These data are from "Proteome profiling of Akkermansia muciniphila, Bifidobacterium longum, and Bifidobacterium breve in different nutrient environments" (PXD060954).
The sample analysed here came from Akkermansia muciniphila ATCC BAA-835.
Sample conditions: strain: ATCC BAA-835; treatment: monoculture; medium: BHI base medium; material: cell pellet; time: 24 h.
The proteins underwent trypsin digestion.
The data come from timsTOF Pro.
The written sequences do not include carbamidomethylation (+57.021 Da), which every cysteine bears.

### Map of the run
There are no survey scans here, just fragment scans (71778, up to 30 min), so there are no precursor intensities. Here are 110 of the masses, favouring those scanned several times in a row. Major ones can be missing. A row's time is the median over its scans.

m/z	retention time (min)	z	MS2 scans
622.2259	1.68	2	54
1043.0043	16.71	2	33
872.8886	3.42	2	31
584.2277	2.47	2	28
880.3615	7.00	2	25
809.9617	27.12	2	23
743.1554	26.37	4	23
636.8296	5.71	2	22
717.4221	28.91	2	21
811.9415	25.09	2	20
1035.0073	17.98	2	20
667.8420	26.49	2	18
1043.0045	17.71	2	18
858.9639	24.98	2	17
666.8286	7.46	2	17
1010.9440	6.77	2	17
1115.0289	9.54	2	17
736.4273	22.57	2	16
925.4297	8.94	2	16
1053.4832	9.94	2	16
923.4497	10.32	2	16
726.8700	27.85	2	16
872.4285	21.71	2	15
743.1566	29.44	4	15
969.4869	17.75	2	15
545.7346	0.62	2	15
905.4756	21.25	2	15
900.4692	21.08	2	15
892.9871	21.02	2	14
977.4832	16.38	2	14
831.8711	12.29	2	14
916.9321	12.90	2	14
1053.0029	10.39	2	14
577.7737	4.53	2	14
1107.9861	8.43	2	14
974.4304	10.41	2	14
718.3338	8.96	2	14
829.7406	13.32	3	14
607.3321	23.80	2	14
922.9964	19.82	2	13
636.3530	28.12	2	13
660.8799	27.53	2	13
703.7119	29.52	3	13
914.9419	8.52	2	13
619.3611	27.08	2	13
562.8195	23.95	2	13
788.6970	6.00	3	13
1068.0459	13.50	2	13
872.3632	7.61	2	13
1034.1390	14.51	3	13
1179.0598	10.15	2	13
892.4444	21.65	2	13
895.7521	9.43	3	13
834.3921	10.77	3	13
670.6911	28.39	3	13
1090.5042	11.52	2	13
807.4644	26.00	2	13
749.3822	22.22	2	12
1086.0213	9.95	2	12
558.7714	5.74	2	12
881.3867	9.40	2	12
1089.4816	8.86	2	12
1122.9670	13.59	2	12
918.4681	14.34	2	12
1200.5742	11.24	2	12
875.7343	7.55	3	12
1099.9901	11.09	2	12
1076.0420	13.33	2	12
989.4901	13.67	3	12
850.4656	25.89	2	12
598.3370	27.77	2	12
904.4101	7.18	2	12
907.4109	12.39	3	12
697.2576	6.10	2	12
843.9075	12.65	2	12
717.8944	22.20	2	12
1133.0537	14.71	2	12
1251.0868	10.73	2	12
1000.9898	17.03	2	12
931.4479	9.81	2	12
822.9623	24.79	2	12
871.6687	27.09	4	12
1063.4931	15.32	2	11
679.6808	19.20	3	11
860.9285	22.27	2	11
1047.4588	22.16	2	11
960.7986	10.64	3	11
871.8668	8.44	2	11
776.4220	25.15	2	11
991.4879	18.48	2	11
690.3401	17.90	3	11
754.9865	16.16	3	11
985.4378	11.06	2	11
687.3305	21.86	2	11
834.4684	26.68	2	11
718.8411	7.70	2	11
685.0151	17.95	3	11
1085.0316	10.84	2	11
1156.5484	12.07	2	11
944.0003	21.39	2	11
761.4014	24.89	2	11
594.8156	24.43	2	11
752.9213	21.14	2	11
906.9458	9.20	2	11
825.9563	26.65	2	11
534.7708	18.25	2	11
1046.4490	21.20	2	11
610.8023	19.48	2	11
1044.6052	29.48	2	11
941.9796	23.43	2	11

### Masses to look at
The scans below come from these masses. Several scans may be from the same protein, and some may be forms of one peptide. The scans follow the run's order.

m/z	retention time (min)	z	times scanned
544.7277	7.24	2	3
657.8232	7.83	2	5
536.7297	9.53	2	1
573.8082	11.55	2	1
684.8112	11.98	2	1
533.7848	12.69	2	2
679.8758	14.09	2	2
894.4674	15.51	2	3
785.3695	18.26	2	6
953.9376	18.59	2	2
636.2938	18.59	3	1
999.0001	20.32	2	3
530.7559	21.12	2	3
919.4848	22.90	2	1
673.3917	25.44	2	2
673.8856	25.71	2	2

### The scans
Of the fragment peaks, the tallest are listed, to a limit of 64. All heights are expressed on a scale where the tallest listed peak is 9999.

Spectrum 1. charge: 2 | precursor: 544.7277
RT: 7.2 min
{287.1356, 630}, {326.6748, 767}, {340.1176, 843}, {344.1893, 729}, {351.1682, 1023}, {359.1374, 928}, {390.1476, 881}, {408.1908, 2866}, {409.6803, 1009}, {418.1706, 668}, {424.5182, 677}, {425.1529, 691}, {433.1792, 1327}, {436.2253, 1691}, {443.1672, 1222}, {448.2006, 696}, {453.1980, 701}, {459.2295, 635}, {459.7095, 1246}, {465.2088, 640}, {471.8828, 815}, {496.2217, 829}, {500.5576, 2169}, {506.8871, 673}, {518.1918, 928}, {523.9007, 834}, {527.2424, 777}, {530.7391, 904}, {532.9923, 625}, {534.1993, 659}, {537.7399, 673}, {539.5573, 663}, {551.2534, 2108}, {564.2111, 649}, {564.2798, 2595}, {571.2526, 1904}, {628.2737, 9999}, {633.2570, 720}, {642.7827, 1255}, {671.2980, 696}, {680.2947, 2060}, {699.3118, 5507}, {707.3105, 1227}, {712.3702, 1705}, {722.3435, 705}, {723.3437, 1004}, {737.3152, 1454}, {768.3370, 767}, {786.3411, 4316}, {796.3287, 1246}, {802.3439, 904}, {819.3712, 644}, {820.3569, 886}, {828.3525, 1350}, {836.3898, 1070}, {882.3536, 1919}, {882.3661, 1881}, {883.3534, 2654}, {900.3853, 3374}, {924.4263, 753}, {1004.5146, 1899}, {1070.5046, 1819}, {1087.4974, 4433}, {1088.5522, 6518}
Suggested sequence: GMNSAGYGM[Oxidation]GK
Match confidence: 0.99
Protein: Peptidase M16 domain protein (Amuc_0576, B2UPD6)
Marked peaks:
- 628.2737: y6+
- 699.3118: y7+
- 786.3411: y8+
- 900.3853: y9+
- 408.1908: y4+
- 883.3534: y9-NH3+
- 564.2798: y6-CH4SO+
- 571.2526: y5+
- 882.3661: y9-H2O+
- 443.1672: b5-H2O+
- 836.3898: y9-CH4SO+
- 351.1682: y3+
- 768.3370: y8-H2O+
- 344.1893: y4-CH4SO+
- 722.3435: y8-CH4SO+

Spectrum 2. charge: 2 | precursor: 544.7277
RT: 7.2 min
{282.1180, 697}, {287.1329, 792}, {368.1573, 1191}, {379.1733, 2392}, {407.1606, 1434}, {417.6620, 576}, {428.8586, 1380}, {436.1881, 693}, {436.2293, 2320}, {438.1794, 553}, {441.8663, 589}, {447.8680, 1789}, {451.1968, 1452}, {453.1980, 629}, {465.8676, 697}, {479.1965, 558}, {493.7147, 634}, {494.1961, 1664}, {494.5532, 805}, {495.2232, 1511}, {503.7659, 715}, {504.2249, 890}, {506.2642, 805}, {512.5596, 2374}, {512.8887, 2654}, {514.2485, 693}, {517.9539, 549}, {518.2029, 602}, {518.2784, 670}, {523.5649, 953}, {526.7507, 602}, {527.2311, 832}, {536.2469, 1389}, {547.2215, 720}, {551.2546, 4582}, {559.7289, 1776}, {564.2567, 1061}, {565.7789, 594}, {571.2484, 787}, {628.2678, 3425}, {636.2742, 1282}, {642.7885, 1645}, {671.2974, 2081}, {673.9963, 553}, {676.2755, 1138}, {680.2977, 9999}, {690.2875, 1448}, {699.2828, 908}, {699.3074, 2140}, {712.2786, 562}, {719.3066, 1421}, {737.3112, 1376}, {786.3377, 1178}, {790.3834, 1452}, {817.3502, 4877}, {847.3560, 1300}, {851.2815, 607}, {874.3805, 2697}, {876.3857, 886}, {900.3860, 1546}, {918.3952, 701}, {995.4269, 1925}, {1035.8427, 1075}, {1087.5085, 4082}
The same precursor as scan 1 and at about the same time. Recurring here: that scan's y5+, y6+, y7+, y8+ and y9+.
Suggested sequence: GMNSAGYGM[Oxidation]GK
Match confidence: 0.90
Protein: Peptidase M16 domain protein (Amuc_0576, B2UPD6)
Marked peaks:
- 628.2678: y6+
- 699.3074: y7+
- 900.3860: y9+
- 786.3377: y8+
- 571.2484: y5+
- 518.2029: b6+

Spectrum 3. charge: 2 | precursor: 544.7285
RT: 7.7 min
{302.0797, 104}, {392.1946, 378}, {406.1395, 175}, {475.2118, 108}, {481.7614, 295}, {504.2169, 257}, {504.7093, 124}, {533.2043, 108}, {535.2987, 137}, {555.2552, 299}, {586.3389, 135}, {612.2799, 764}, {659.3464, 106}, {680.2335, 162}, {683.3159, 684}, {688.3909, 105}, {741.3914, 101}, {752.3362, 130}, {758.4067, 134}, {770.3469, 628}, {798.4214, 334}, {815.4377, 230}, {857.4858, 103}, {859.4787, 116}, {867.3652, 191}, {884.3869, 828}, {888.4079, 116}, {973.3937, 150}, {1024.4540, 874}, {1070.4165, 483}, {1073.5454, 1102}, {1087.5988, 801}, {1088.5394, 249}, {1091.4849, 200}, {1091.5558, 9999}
Suggested sequence: GM[Oxidation]NSAGYGMGK
Match confidence: 0.99
Protein: Peptidase M16 domain protein (Amuc_0576, B2UPD6)
Marked peaks:
- 884.3869: y9+
- 612.2799: y6+
- 683.3159: y7+
- 770.3469: y8+
- 392.1946: y4+
- 555.2552: y5+
- 867.3652: y9-NH3+
- 406.1395: b4+
- 680.2335: b7-NH3+
- 752.3362: y8-H2O+
- 302.0797: b3-NH3+

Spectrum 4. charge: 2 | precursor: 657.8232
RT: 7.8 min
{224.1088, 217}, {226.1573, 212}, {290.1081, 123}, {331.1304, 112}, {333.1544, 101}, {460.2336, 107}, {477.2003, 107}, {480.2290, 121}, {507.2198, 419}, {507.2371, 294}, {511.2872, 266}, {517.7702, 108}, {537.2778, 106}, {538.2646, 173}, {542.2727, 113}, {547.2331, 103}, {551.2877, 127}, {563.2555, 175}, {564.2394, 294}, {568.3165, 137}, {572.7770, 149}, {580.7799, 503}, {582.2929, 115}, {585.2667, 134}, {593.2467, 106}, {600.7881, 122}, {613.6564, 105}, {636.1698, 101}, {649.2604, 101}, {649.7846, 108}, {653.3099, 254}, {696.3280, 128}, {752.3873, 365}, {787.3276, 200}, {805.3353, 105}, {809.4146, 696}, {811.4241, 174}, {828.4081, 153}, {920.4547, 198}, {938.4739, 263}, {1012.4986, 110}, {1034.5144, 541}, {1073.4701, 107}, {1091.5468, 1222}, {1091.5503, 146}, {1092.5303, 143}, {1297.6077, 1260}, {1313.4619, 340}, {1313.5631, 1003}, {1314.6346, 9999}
Suggested sequence: no peptide assigned

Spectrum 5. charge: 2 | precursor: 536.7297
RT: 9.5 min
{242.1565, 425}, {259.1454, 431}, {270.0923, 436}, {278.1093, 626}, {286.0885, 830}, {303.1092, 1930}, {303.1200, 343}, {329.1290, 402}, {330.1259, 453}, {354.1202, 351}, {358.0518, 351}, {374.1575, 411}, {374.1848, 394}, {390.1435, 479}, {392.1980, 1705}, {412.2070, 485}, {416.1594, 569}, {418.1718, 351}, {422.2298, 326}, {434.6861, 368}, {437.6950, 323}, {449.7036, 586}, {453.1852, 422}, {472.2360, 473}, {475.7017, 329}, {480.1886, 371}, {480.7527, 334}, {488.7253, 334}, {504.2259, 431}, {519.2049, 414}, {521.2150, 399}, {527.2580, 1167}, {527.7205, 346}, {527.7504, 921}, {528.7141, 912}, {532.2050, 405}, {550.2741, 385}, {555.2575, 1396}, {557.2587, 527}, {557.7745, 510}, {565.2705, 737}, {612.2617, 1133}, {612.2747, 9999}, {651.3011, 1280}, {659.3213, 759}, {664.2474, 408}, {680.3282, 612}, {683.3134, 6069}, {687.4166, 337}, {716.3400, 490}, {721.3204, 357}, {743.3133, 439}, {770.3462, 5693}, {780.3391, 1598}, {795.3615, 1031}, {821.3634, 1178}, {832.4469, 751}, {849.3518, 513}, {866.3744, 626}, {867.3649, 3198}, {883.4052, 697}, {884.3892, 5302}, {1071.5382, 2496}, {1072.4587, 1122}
Relative to scan 1, this peptide measures about 16.00 Da lighter. Moved by the same mass: scan 1's y4+ to 392.1980, y5+ to 555.2575, y6+ to 612.2747, y7+ to 683.3134, y8+ to 770.3462.
Suggested sequence: GMNSAGYGMGK
Match confidence: 0.99
Protein: Peptidase M16 domain protein (Amuc_0576, B2UPD6)
Marked peaks:
- 612.2747: y6+
- 683.3134: y7+
- 770.3462: y8+
- 884.3892: y9+
- 867.3649: y9-NH3+
- 303.1092: b3+
- 392.1980: y4+
- 555.2575: y5+
- 286.0885: b3-NH3+
- 866.3744: y9-H2O+
- 390.1435: b4+
- 664.2474: b7-NH3+
- 374.1848: y4-H2O+
- 527.7205: parent-H2O++

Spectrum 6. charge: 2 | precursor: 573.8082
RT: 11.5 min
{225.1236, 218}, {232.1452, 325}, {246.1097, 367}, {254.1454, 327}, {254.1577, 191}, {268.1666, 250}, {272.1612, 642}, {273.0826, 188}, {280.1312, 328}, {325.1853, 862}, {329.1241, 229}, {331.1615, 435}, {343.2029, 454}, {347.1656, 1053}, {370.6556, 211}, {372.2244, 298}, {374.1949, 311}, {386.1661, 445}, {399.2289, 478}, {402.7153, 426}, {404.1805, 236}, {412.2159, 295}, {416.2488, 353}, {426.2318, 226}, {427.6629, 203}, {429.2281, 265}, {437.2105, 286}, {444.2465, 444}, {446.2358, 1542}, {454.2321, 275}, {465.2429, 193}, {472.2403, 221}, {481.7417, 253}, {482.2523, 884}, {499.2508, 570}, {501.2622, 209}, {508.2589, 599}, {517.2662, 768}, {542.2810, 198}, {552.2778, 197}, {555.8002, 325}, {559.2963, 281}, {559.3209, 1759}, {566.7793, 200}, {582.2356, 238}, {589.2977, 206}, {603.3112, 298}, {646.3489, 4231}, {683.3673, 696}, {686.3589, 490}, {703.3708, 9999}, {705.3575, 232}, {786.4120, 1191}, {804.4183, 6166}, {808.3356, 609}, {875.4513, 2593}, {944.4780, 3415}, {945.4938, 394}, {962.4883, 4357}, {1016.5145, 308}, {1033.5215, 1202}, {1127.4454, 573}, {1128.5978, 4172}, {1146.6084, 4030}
Suggested sequence: LASATGSIVDGR
Match confidence: 0.99
Protein: Uncharacterized protein (Amuc_1493, B2UL42)
Marked peaks:
- 703.3708: y7+
- 804.4183: y8+
- 962.4883: y10+
- 646.3489: y6+
- 1146.6084: parent+
- 944.4780: y10-H2O+
- 875.4513: y9+
- 559.3209: y5+
- 446.2358: y4+
- 1033.5215: y11+
- 786.4120: y8-H2O+
- 347.1656: y3+
- 325.1853: b4-H2O+
- 517.2662: y11++
- 683.3673: b8-H2O+
- 272.1612: b3+
- 508.2589: y11-H2O++
- 686.3589: y7-NH3+
- 343.2029: b4+
- 444.2465: b5+
- 331.1615: int ASAT
- 402.7153: y8++
- 246.1097: int TGS
- 416.2488: a5+
- 254.1454: b3-H2O+
- 1016.5145: y11-NH3+
- 429.2281: y9-H2O++
- 481.7417: y10++
- 426.2318: b5-H2O+
- 501.2622: b6+

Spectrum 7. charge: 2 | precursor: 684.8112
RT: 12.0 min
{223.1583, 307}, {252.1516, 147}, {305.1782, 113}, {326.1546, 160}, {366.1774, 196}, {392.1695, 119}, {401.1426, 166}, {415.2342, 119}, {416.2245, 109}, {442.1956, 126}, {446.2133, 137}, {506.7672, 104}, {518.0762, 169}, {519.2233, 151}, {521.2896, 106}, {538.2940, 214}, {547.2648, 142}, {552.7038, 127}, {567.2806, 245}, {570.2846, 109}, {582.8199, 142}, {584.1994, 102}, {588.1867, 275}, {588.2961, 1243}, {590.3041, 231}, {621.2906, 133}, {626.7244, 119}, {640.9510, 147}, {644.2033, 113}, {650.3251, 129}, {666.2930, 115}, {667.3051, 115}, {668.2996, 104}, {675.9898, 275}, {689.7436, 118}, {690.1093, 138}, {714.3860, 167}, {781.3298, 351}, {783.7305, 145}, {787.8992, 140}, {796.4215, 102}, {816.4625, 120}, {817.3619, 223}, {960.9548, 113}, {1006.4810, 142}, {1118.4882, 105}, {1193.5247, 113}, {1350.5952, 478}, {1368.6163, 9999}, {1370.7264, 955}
Suggested sequence: HIDWNDPADASK
Match confidence: 0.80
Protein: Peptidase M16 domain protein (Amuc_0576, B2UPD6), if the peptide is right
Marked peaks:
- 1368.6163: parent+
- 588.2961: y6+
- 781.3298: b6+
- 223.1583: a2+
- 817.3619: y8+
- 366.1774: b3+
- 666.2930: b5+
- 305.1782: y3+
- 570.2846: y6-H2O+
- 1118.4882: y10+

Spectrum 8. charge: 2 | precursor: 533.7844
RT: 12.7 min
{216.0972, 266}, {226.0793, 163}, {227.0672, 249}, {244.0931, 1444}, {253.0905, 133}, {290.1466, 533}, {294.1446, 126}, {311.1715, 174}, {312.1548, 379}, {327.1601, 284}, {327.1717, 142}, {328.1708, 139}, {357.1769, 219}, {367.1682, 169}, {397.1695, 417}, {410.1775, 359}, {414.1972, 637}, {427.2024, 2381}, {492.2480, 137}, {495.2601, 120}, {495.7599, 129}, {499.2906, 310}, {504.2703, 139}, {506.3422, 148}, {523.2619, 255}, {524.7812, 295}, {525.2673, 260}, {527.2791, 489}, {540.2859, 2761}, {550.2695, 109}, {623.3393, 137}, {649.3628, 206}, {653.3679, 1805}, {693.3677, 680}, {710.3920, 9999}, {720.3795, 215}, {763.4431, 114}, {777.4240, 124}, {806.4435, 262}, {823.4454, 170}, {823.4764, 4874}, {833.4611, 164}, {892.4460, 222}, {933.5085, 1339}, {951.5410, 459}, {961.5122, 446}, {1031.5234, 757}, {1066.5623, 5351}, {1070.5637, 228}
Suggested sequence: DQLGLIHDR
Match confidence: 0.99
Protein: Peptidase M16 domain protein (Amuc_0576, B2UPD6)
Marked peaks:
- 710.3920: y6+
- 1066.5623: parent+
- 823.4764: y7+
- 540.2859: y4+
- 427.2024: y3+
- 653.3679: y5+
- 244.0931: b2+
- 933.5085: y8-H2O+
- 693.3677: y6-NH3+
- 414.1972: b4+
- 290.1466: y2+
- 527.2791: b5+
- 951.5410: y8+
- 397.1695: b4-NH3+
- 410.1775: y3-NH3+
- 524.7812: parent-H2O++
- 216.0972: a2+
- 806.4435: y7-NH3+
- 525.2673: parent-NH3++
- 523.2619: y4-NH3+
- 227.0672: b2-NH3+
- 892.4460: b8+
- 357.1769: b3+
- 226.0793: b2-H2O+
- 623.3393: b6-NH3+
- 253.0905: int HD
- 777.4240: b7+

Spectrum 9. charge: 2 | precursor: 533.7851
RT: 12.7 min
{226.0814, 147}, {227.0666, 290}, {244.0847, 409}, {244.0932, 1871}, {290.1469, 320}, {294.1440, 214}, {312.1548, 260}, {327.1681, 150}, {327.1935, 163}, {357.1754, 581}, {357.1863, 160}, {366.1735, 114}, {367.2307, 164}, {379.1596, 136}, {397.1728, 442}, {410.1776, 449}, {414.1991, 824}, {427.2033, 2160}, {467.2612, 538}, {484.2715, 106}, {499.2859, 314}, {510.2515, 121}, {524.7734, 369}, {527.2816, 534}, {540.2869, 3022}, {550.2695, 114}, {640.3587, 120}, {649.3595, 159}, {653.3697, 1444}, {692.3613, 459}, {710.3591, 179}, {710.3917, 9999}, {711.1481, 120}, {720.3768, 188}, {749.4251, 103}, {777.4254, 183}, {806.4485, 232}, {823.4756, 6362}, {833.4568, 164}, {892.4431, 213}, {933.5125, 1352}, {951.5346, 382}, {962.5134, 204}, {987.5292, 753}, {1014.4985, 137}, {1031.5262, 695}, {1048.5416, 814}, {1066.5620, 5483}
The same precursor as scan 8 and at about the same time. The peaks in common include scan 8's b8+, y2+, y3+, y4+, y5+, y6+, y7+ and y8+.
Suggested sequence: DQLGLIHDR
Match confidence: 0.99
Protein: Peptidase M16 domain protein (Amuc_0576, B2UPD6)
Marked peaks:
- 710.3917: y6+
- 823.4756: y7+
- 1066.5620: parent+
- 540.2869: y4+
- 427.2033: y3+
- 244.0932: b2+
- 653.3697: y5+
- 933.5125: y8-H2O+
- 414.1991: b4+
- 357.1754: b3+
- 467.2612: y8-H2O++
- 527.2816: b5+
- 410.1776: y3-NH3+
- 397.1728: b4-NH3+
- 951.5346: y8+
- 524.7734: parent-H2O++
- 290.1469: y2+
- 499.2859: a5+
- 227.0666: b2-NH3+
- 806.4485: y7-NH3+
- 892.4431: b8+
- 777.4254: b7+
- 327.1935: y5++
- 226.0814: b2-H2O+
- 510.2515: b5-NH3+
- 640.3587: b6+
- 366.1735: int IHD
- 749.4251: a7+

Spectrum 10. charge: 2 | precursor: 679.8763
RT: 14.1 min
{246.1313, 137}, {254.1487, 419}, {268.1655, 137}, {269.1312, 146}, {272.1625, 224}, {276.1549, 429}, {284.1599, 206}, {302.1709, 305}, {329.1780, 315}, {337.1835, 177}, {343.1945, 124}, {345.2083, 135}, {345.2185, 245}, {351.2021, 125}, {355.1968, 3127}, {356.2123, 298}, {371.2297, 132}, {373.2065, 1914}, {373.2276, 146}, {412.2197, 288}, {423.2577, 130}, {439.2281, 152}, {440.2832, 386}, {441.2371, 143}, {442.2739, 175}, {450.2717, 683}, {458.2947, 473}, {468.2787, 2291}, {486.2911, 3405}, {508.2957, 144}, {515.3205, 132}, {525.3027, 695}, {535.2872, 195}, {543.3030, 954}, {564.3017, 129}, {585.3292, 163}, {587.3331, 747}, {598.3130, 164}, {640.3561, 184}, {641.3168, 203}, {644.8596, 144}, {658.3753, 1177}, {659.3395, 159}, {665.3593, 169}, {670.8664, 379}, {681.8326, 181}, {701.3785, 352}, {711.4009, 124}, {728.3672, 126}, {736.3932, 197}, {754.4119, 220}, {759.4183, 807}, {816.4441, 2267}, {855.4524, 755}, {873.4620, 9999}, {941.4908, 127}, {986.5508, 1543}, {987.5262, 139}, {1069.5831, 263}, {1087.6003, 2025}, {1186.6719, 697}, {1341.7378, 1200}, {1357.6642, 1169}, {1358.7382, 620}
Suggested sequence: ATVTIGGTATPIEK
Match confidence: 0.99
Protein: Peptidase M16 domain protein (Amuc_0576, B2UPD6)
Marked peaks:
- 873.4620: b10+
- 486.2911: b5+
- 355.1968: b4-H2O+
- 468.2787: b5-H2O+
- 816.4441: y8+
- 1087.6003: y11+
- 373.2065: b4+
- 986.5508: y10+
- 658.3753: y6+
- 543.3030: b6+
- 759.4183: y7+
- 855.4524: b10-H2O+
- 587.3331: y5+
- 1186.6719: y12+
- 525.3027: b6-H2O+
- 458.2947: a5+
- 276.1549: y2+
- 254.1487: b3-H2O+
- 670.8664: parent-H2O++
- 701.3785: b8+
- 302.1709: int TVT
- 1069.5831: y11-H2O+
- 272.1625: b3+
- 754.4119: b9-H2O+
- 284.1599: int TVT-H2O
- 640.3561: y6-H2O+
- 585.3292: y12-NH3++
- 371.2297: y3-H2O+
- 515.3205: a6+

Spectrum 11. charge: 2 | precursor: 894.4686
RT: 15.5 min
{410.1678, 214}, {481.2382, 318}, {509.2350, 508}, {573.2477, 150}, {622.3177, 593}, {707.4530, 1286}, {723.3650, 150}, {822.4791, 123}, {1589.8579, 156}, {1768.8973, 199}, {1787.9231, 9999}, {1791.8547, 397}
Suggested sequence: unidentified

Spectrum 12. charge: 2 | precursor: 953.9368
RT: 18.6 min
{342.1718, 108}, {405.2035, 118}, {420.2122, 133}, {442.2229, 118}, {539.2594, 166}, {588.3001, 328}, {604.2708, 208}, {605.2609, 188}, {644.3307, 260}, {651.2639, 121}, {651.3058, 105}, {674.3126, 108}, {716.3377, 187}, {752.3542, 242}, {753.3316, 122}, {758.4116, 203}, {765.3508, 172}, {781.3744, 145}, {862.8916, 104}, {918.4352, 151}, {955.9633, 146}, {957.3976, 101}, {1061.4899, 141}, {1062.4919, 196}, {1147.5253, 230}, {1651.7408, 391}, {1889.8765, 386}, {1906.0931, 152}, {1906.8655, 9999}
Suggested sequence: APSPWHIDWNDPADASK
Match confidence: 0.90
Protein: Peptidase M16 domain protein (Amuc_0576, B2UPD6)
Marked peaks:
- 1906.8655: parent+
- 1651.7408: y14+
- 588.3001: y6+
- 539.2594: b5+
- 918.4352: y16++
- 420.2122: y4+

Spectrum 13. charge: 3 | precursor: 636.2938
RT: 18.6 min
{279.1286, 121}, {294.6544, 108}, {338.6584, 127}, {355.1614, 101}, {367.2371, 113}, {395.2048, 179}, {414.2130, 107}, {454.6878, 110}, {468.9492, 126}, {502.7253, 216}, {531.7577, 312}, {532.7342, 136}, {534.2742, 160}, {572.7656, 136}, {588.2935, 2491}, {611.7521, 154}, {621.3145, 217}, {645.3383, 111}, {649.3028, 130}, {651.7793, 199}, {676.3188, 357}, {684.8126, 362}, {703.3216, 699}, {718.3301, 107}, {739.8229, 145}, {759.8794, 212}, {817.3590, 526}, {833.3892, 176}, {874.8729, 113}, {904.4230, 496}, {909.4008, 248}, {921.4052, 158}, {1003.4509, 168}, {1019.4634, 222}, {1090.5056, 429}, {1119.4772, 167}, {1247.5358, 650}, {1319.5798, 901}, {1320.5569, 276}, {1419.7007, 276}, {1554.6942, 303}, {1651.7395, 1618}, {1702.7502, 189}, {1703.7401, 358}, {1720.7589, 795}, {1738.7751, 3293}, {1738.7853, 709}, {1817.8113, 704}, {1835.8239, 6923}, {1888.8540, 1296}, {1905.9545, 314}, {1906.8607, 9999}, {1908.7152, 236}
Suggested sequence: APSPWHIDWNDPADASK
Match confidence: 0.99
Protein: Peptidase M16 domain protein (Amuc_0576, B2UPD6)
Marked peaks:
- 1906.8607: parent+
- 1835.8239: y16+
- 588.2935: y6+
- 1651.7395: y14+
- 1319.5798: b11+
- 1720.7589: y15-H2O+
- 1738.7853: y15+
- 1817.8113: y16-H2O+
- 703.3216: y7+
- 817.3590: y8+
- 904.4230: b8+
- 1090.5056: b9+
- 684.8126: y12++
- 676.3188: b6+
- 1554.6942: y13+
- 909.4008: y16-H2O++
- 651.7793: b11-NH3++
- 395.2048: b7++
- 1003.4509: y9+
- 649.3028: int PWHID
- 338.6584: b6++
- 294.6544: y6++
- 355.1614: int PADA

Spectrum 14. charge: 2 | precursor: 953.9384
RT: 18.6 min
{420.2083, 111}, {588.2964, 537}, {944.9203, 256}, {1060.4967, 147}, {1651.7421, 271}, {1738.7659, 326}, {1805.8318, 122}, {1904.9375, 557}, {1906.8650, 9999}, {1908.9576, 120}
The same neutral mass as scan 13, in a different charge state and at about the same time. The peaks in common include that scan's y6+, y14+ and y15+.
Suggested sequence: APSPWHIDWNDPADASK
Match confidence: 0.90
Protein: Peptidase M16 domain protein (Amuc_0576, B2UPD6)
Marked peaks:
- 1906.8650: parent+
- 588.2964: y6+
- 1738.7659: y15+
- 1651.7421: y14+
- 944.9203: parent-H2O++
- 420.2083: y4+

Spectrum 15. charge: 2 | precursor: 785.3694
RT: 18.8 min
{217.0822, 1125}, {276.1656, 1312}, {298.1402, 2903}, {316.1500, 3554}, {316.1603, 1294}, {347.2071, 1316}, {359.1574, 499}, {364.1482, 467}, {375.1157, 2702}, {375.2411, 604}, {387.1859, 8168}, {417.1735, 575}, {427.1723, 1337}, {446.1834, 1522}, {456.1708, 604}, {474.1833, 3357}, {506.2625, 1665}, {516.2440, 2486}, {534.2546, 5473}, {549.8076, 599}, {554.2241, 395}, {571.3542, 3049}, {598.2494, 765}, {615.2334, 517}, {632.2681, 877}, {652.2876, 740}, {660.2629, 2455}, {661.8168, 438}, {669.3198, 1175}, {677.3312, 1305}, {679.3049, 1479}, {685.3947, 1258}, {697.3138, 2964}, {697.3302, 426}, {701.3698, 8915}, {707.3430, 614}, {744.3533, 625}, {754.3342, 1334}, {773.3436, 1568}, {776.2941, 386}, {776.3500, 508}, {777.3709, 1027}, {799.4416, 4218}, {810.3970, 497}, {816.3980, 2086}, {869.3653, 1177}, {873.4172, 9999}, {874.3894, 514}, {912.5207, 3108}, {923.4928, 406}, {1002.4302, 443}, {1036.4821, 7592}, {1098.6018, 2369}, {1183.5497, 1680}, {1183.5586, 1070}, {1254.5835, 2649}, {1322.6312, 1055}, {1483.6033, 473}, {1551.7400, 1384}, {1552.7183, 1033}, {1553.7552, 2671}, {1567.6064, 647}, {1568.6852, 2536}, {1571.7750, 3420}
Suggested sequence: DTVAFYGDPAWTAR
Match confidence: 0.99
Protein: Peptidase M16 domain protein (Amuc_0576, B2UPD6)
Marked peaks:
- 873.4172: y8+
- 701.3698: y6+
- 387.1859: b4+
- 1036.4821: y9+
- 534.2546: b5+
- 316.1500: b3+
- 697.3138: b6+
- 298.1402: b3-H2O+
- 1254.5835: y11+
- 516.2440: b5-H2O+
- 816.3980: y7+
- 1183.5497: y10+
- 506.2625: a5+
- 679.3049: b6-H2O+
- 754.3342: b7+
- 347.2071: y3+
- 677.3312: y12++
- 869.3653: b8+
- 669.3198: a6+
- 217.0822: b2+
Likely co-fragmented peptide: NGSDVWLNNPVVTR (2+, m/z 785.90): y2+ 276.1656, y5+ 571.3542, y6+ 685.3947, y7+ 799.4416, y8+ 912.5207, y9+ 1098.6018

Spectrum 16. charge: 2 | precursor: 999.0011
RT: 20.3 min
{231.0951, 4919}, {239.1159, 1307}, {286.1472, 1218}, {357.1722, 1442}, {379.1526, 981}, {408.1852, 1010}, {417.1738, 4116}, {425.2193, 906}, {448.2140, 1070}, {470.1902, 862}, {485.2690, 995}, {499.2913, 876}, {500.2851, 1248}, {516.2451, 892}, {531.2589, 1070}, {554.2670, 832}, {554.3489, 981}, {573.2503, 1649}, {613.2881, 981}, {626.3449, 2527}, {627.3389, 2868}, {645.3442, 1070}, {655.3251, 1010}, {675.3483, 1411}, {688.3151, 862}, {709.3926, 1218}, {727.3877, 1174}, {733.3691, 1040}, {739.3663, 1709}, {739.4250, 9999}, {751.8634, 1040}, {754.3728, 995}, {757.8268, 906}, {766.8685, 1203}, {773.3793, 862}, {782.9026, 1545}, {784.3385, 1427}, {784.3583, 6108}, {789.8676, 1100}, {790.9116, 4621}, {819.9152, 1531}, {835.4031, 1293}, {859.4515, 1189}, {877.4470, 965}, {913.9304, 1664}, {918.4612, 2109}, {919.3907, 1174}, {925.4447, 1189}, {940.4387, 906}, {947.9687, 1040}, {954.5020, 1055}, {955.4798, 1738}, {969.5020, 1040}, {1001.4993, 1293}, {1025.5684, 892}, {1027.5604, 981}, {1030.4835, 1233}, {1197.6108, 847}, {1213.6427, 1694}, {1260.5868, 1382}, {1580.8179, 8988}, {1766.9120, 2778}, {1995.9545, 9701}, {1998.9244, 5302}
Suggested sequence: IGQEVVITQGSTPGNVWPD
Match confidence: 0.90
Protein: Uncharacterized protein (Amuc_1493, B2UL42)
Marked peaks:
- 739.4250: b7+
- 1580.8179: b16+
- 784.3583: y7+
- 231.0951: y2+
- 417.1738: y3+
- 1766.9120: b17+
- 626.3449: b6+
- 1213.6427: b12+
- 357.1722: int QEV
- 516.2451: y4+
- 1025.5684: b10+
- 554.2670: int PGNVW

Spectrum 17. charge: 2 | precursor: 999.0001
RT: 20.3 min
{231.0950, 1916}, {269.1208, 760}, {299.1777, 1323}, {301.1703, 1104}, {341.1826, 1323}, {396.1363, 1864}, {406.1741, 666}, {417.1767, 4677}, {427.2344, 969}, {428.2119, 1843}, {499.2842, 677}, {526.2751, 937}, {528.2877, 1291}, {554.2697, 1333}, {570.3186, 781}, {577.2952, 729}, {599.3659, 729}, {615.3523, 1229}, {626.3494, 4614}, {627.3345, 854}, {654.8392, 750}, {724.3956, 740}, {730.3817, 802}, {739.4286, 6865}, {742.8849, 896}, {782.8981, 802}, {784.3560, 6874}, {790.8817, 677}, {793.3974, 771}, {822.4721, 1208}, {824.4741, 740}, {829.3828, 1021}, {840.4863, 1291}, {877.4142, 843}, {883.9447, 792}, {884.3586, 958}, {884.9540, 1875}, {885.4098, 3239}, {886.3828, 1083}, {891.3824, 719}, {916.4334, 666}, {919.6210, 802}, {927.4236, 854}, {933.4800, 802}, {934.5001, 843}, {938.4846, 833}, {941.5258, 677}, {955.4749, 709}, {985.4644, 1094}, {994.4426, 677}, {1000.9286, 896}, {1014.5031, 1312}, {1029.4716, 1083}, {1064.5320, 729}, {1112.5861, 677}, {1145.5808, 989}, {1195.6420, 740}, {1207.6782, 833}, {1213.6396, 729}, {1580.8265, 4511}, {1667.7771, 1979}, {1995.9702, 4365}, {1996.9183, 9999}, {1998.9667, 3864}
The same precursor as scan 16 and at about the same time. Shared peaks include that scan's b6+, b7+, b12+, b16+, y2+, y3+ and y7+.
Suggested sequence: IGQEVVITQGSTPGNVWPD
Match confidence: 0.99
Protein: Uncharacterized protein (Amuc_1493, B2UL42)
Marked peaks:
- 784.3560: y7+
- 739.4286: b7+
- 417.1767: y3+
- 626.3494: b6+
- 1580.8265: b16+
- 885.4098: y8+
- 231.0950: y2+
- 428.2119: b4+
- 554.2697: int PGNVW
- 840.4863: b8+
- 822.4721: b8-H2O+
- 1029.4716: y10+
- 1195.6420: b12-H2O+
- 1213.6396: b12+
- 1112.5861: b11+

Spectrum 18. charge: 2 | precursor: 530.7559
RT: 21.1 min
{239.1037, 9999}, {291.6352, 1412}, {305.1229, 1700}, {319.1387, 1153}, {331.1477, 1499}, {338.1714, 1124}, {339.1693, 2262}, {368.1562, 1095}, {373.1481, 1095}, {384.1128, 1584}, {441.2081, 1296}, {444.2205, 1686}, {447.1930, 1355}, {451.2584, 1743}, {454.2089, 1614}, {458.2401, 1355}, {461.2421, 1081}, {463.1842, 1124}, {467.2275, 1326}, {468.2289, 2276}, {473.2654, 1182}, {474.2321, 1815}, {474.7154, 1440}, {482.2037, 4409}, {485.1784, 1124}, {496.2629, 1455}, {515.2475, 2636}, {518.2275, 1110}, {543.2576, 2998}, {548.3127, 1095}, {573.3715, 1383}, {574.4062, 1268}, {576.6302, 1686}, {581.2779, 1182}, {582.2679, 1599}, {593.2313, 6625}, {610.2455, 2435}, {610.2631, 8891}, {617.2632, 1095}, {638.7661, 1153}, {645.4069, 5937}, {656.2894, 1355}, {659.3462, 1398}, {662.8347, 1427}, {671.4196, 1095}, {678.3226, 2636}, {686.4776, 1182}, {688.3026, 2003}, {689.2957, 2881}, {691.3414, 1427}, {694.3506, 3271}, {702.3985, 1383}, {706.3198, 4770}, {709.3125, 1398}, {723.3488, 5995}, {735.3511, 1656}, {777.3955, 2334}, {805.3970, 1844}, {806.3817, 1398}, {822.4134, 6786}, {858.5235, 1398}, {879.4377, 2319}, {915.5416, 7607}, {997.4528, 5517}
Suggested sequence: YGFNQLVGY
Match confidence: 0.99
Protein: Peptidase M16 domain protein (Amuc_0576, B2UPD6)
Marked peaks:
- 239.1037: y2+
- 610.2631: b5+
- 822.4134: b7+
- 593.2313: b5-NH3+
- 723.3488: b6+
- 706.3198: b6-NH3+
- 482.2037: b4+
- 879.4377: b8+
- 805.3970: b7-NH3+
- 451.2584: y4+
- 454.2089: a4+
- 582.2679: a5+
- 319.1387: int GFN
- 338.1714: y3+
- 368.1562: b3+

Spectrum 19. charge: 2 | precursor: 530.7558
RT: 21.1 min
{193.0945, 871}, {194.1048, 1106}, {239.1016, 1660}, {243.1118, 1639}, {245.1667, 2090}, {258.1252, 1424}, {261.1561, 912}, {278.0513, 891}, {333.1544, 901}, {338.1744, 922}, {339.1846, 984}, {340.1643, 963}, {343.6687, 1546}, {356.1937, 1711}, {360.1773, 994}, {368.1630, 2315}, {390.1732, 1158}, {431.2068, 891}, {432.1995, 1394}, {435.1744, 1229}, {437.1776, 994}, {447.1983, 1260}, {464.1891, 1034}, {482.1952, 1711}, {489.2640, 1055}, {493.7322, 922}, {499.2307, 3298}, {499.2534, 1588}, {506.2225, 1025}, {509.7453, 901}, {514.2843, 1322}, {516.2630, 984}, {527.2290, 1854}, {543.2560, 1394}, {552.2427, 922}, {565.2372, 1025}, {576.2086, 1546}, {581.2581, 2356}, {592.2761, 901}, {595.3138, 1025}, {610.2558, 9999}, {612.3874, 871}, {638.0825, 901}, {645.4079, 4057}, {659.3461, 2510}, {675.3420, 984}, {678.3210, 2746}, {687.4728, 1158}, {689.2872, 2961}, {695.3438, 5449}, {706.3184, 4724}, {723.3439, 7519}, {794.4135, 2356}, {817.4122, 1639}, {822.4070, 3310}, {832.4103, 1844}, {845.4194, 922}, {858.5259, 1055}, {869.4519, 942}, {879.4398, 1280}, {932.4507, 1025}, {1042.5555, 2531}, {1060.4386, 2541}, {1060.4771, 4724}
Same precursor as scan 18 and at about the same time. The peaks in common include that scan's b3+, b4+, b5+, b6+, b7+, b8+, y2+ and y3+.
Suggested sequence: YGFNQLVGY
Match confidence: 0.98
Protein: Peptidase M16 domain protein (Amuc_0576, B2UPD6)
Marked peaks:
- 610.2558: b5+
- 723.3439: b6+
- 695.3438: a6+
- 706.3184: b6-NH3+
- 822.4070: b7+
- 794.4135: a7+
- 368.1630: b3+
- 356.1937: int NQL
- 482.1952: b4+
- 239.1016: y2+
- 879.4398: b8+
- 447.1983: int GFNQ
- 390.1732: int FNQ
- 464.1891: b4-H2O+
- 340.1643: a3+
- 338.1744: y3+
- 193.0945: a2+

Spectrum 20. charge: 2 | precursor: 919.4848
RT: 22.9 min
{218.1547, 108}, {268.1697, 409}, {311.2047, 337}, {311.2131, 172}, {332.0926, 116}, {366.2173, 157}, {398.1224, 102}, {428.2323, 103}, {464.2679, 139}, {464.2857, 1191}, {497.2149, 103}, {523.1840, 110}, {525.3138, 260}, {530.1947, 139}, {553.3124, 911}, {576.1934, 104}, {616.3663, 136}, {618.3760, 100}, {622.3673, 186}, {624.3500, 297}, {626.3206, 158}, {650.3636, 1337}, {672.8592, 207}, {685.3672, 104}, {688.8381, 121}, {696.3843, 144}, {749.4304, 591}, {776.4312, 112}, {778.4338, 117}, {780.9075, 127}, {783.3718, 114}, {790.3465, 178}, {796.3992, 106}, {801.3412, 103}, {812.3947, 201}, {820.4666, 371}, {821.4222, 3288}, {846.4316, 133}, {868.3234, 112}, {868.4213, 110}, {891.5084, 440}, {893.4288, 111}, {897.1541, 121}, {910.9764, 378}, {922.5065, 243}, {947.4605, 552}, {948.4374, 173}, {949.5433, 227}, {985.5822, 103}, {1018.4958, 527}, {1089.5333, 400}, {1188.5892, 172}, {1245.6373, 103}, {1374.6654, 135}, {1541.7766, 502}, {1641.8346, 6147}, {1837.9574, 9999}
Suggested sequence: PVPAVWVAAGNCLIGDAK
Match confidence: 0.90
Protein: Peptidase M16 domain protein (Amuc_0576, B2UPD6)
Marked peaks:
- 1837.9574: parent+
- 1641.8346: y16+
- 821.4222: y16++
- 650.3636: b6+
- 464.2857: b5+
- 553.3124: int PAVWV
- 749.4304: b7+
- 947.4605: y9+
- 1018.4958: y10+
- 891.5084: b9+
- 1089.5333: y11+
- 910.9764: parent-NH3++
- 820.4666: b8+
- 624.3500: int PAVWVA
- 622.3673: a6+
- 1188.5892: y12+
- 616.3663: y6+
- 1374.6654: y13+

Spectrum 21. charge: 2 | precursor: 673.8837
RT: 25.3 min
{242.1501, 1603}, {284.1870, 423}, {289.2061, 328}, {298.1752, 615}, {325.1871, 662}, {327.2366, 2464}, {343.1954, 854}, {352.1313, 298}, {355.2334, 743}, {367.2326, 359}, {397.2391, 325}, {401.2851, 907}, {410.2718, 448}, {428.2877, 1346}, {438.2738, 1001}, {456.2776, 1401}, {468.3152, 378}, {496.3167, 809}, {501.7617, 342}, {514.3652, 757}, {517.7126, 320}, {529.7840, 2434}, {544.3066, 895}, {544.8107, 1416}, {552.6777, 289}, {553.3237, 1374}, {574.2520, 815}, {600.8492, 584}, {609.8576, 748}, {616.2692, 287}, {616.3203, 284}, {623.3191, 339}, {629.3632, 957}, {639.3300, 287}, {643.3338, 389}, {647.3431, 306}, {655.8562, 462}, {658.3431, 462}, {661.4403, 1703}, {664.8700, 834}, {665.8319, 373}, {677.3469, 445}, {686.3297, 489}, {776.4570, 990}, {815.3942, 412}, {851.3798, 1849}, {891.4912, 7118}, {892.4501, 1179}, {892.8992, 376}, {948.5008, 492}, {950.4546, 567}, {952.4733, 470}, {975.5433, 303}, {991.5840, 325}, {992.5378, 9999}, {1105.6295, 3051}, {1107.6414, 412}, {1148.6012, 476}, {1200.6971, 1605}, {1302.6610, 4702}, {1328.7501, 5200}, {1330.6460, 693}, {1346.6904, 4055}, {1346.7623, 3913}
Suggested sequence: AGLLTN[Deamidated]DFLLLR
Match confidence: 0.99
Protein: Peptidase M16 domain protein (Amuc_0576, B2UPD6)
Marked peaks:
- 992.5378: y8+
- 891.4912: y7+
- 1346.7623: parent+
- 1105.6295: y9+
- 327.2366: a4+
- 661.4403: y5+
- 1200.6971: y10-H2O+
- 242.1501: b3+
- 544.8107: y9-NH3++
- 456.2776: b5+
- 553.3237: y9++
- 428.2877: a5+
- 438.2738: b5-H2O+
- 776.4570: y6+
- 629.3632: y11-H2O++
- 401.2851: y3+
- 544.3066: y9-H2O++
- 664.8700: parent-H2O++
- 514.3652: y4+
- 609.8576: y10++
- 355.2334: b4+
- 600.8492: y10-H2O++
- 686.3297: b7+
- 658.3431: a7+
- 815.3942: b8-H2O+

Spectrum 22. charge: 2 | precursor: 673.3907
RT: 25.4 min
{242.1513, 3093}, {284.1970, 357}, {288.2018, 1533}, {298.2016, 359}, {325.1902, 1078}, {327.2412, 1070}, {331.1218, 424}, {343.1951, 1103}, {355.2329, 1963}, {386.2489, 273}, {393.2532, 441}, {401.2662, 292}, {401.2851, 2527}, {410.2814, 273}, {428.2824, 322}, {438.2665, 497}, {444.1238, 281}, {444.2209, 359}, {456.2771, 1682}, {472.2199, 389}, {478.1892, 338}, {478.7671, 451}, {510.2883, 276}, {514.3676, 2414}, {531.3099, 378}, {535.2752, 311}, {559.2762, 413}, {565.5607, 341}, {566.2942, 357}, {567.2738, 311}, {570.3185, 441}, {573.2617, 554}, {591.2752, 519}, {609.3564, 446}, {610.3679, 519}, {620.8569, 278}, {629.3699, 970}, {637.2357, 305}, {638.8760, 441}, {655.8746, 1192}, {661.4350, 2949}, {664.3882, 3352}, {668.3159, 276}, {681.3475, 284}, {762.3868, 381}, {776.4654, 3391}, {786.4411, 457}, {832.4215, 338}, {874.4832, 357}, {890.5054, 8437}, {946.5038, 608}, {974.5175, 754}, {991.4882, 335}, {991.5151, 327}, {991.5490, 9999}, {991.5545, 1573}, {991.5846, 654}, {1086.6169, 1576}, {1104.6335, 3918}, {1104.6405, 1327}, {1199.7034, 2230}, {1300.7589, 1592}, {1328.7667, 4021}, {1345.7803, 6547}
Compared with scan 21, the neutral mass is about 0.99 Da lighter. Shared peaks include scan 21's b3+, b4+, b5+, y3+, y4+, y5+ and y6+. Moved by the same mass, divided by the ion's charge: scan 21's y7+ to 890.5054, y8+ to 991.5545, y9+ to 1104.6405, y10++ to 609.3564.
Suggested sequence: AGLLTNDFLLLR
Match confidence: 0.99
Protein: Peptidase M16 domain protein (Amuc_0576, B2UPD6)
Marked peaks:
- 890.5054: y7+
- 1345.7803: parent+
- 776.4654: y6+
- 664.3882: parent-H2O++
- 242.1513: b3+
- 661.4350: y5+
- 401.2851: y3+
- 514.3676: y4+
- 1199.7034: y10-H2O+
- 355.2329: b4+
- 456.2771: b5+
- 1086.6169: y9-H2O+
- 991.5545: y8+
- 288.2018: y2+
- 1104.6405: y9+
- 629.3699: y11-NH3++
- 974.5175: y8-NH3+
- 438.2665: b5-H2O+
- 609.3564: y10++
- 570.3185: b6+
- 331.1218: int TND
- 284.1970: int GLL
- 478.1892: int TNDF
- 832.4215: b8+
- 428.2824: a5+
- 668.3159: b7-NH3+

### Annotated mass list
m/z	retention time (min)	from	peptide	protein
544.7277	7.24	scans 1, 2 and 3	GM[Oxidation]NSAGYGMGK	Peptidase M16 domain protein (B2UPD6)
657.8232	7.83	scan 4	unknown	-
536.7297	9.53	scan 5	GMNSAGYGMGK	Peptidase M16 domain protein (B2UPD6)
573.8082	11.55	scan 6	LASATGSIVDGR	Uncharacterized protein (B2UL42)
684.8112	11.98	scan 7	HIDWNDPADASK (uncertain)	Peptidase M16 domain protein (B2UPD6), if the peptide is right
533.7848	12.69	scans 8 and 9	DQLGLIHDR	Peptidase M16 domain protein (B2UPD6)
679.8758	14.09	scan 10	ATVTIGGTATPIEK	Peptidase M16 domain protein (B2UPD6)
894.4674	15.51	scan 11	unknown	-
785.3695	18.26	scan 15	DTVAFYGDPAWTAR	Peptidase M16 domain protein (B2UPD6)
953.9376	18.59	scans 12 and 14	APSPWHIDWNDPADASK	Peptidase M16 domain protein (B2UPD6)
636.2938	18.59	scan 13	APSPWHIDWNDPADASK	Peptidase M16 domain protein (B2UPD6)
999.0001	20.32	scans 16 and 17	IGQEVVITQGSTPGNVWPD	Uncharacterized protein (B2UL42)
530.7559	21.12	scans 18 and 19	YGFNQLVGY	Peptidase M16 domain protein (B2UPD6)
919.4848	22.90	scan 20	PVPAVWVAAGNCLIGDAK	Peptidase M16 domain protein (B2UPD6)
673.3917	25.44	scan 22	AGLLTNDFLLLR	Peptidase M16 domain protein (B2UPD6)
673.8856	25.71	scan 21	AGLLTN[Deamidated]DFLLLR	Peptidase M16 domain protein (B2UPD6)

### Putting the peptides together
- Scans 1, 2, 3, 5, 8, 9, 10, 12, 13, 14, 15, 18, 19, 20, 21 and 22: 8 peptides of Peptidase M16 domain protein (Amuc_0576, B2UPD6). These scans cover residues 1211-1228, 1242-1250, 1320-1353, 1359-1375 and 1402-1427 of its 1442 residues. Scan 7 may belong here too.
- Scans 6, 16 and 17: 2 peptides of Uncharacterized protein (Amuc_1493, B2UL42). These scans cover residues 80-91 and 125-143 of its 143 residues.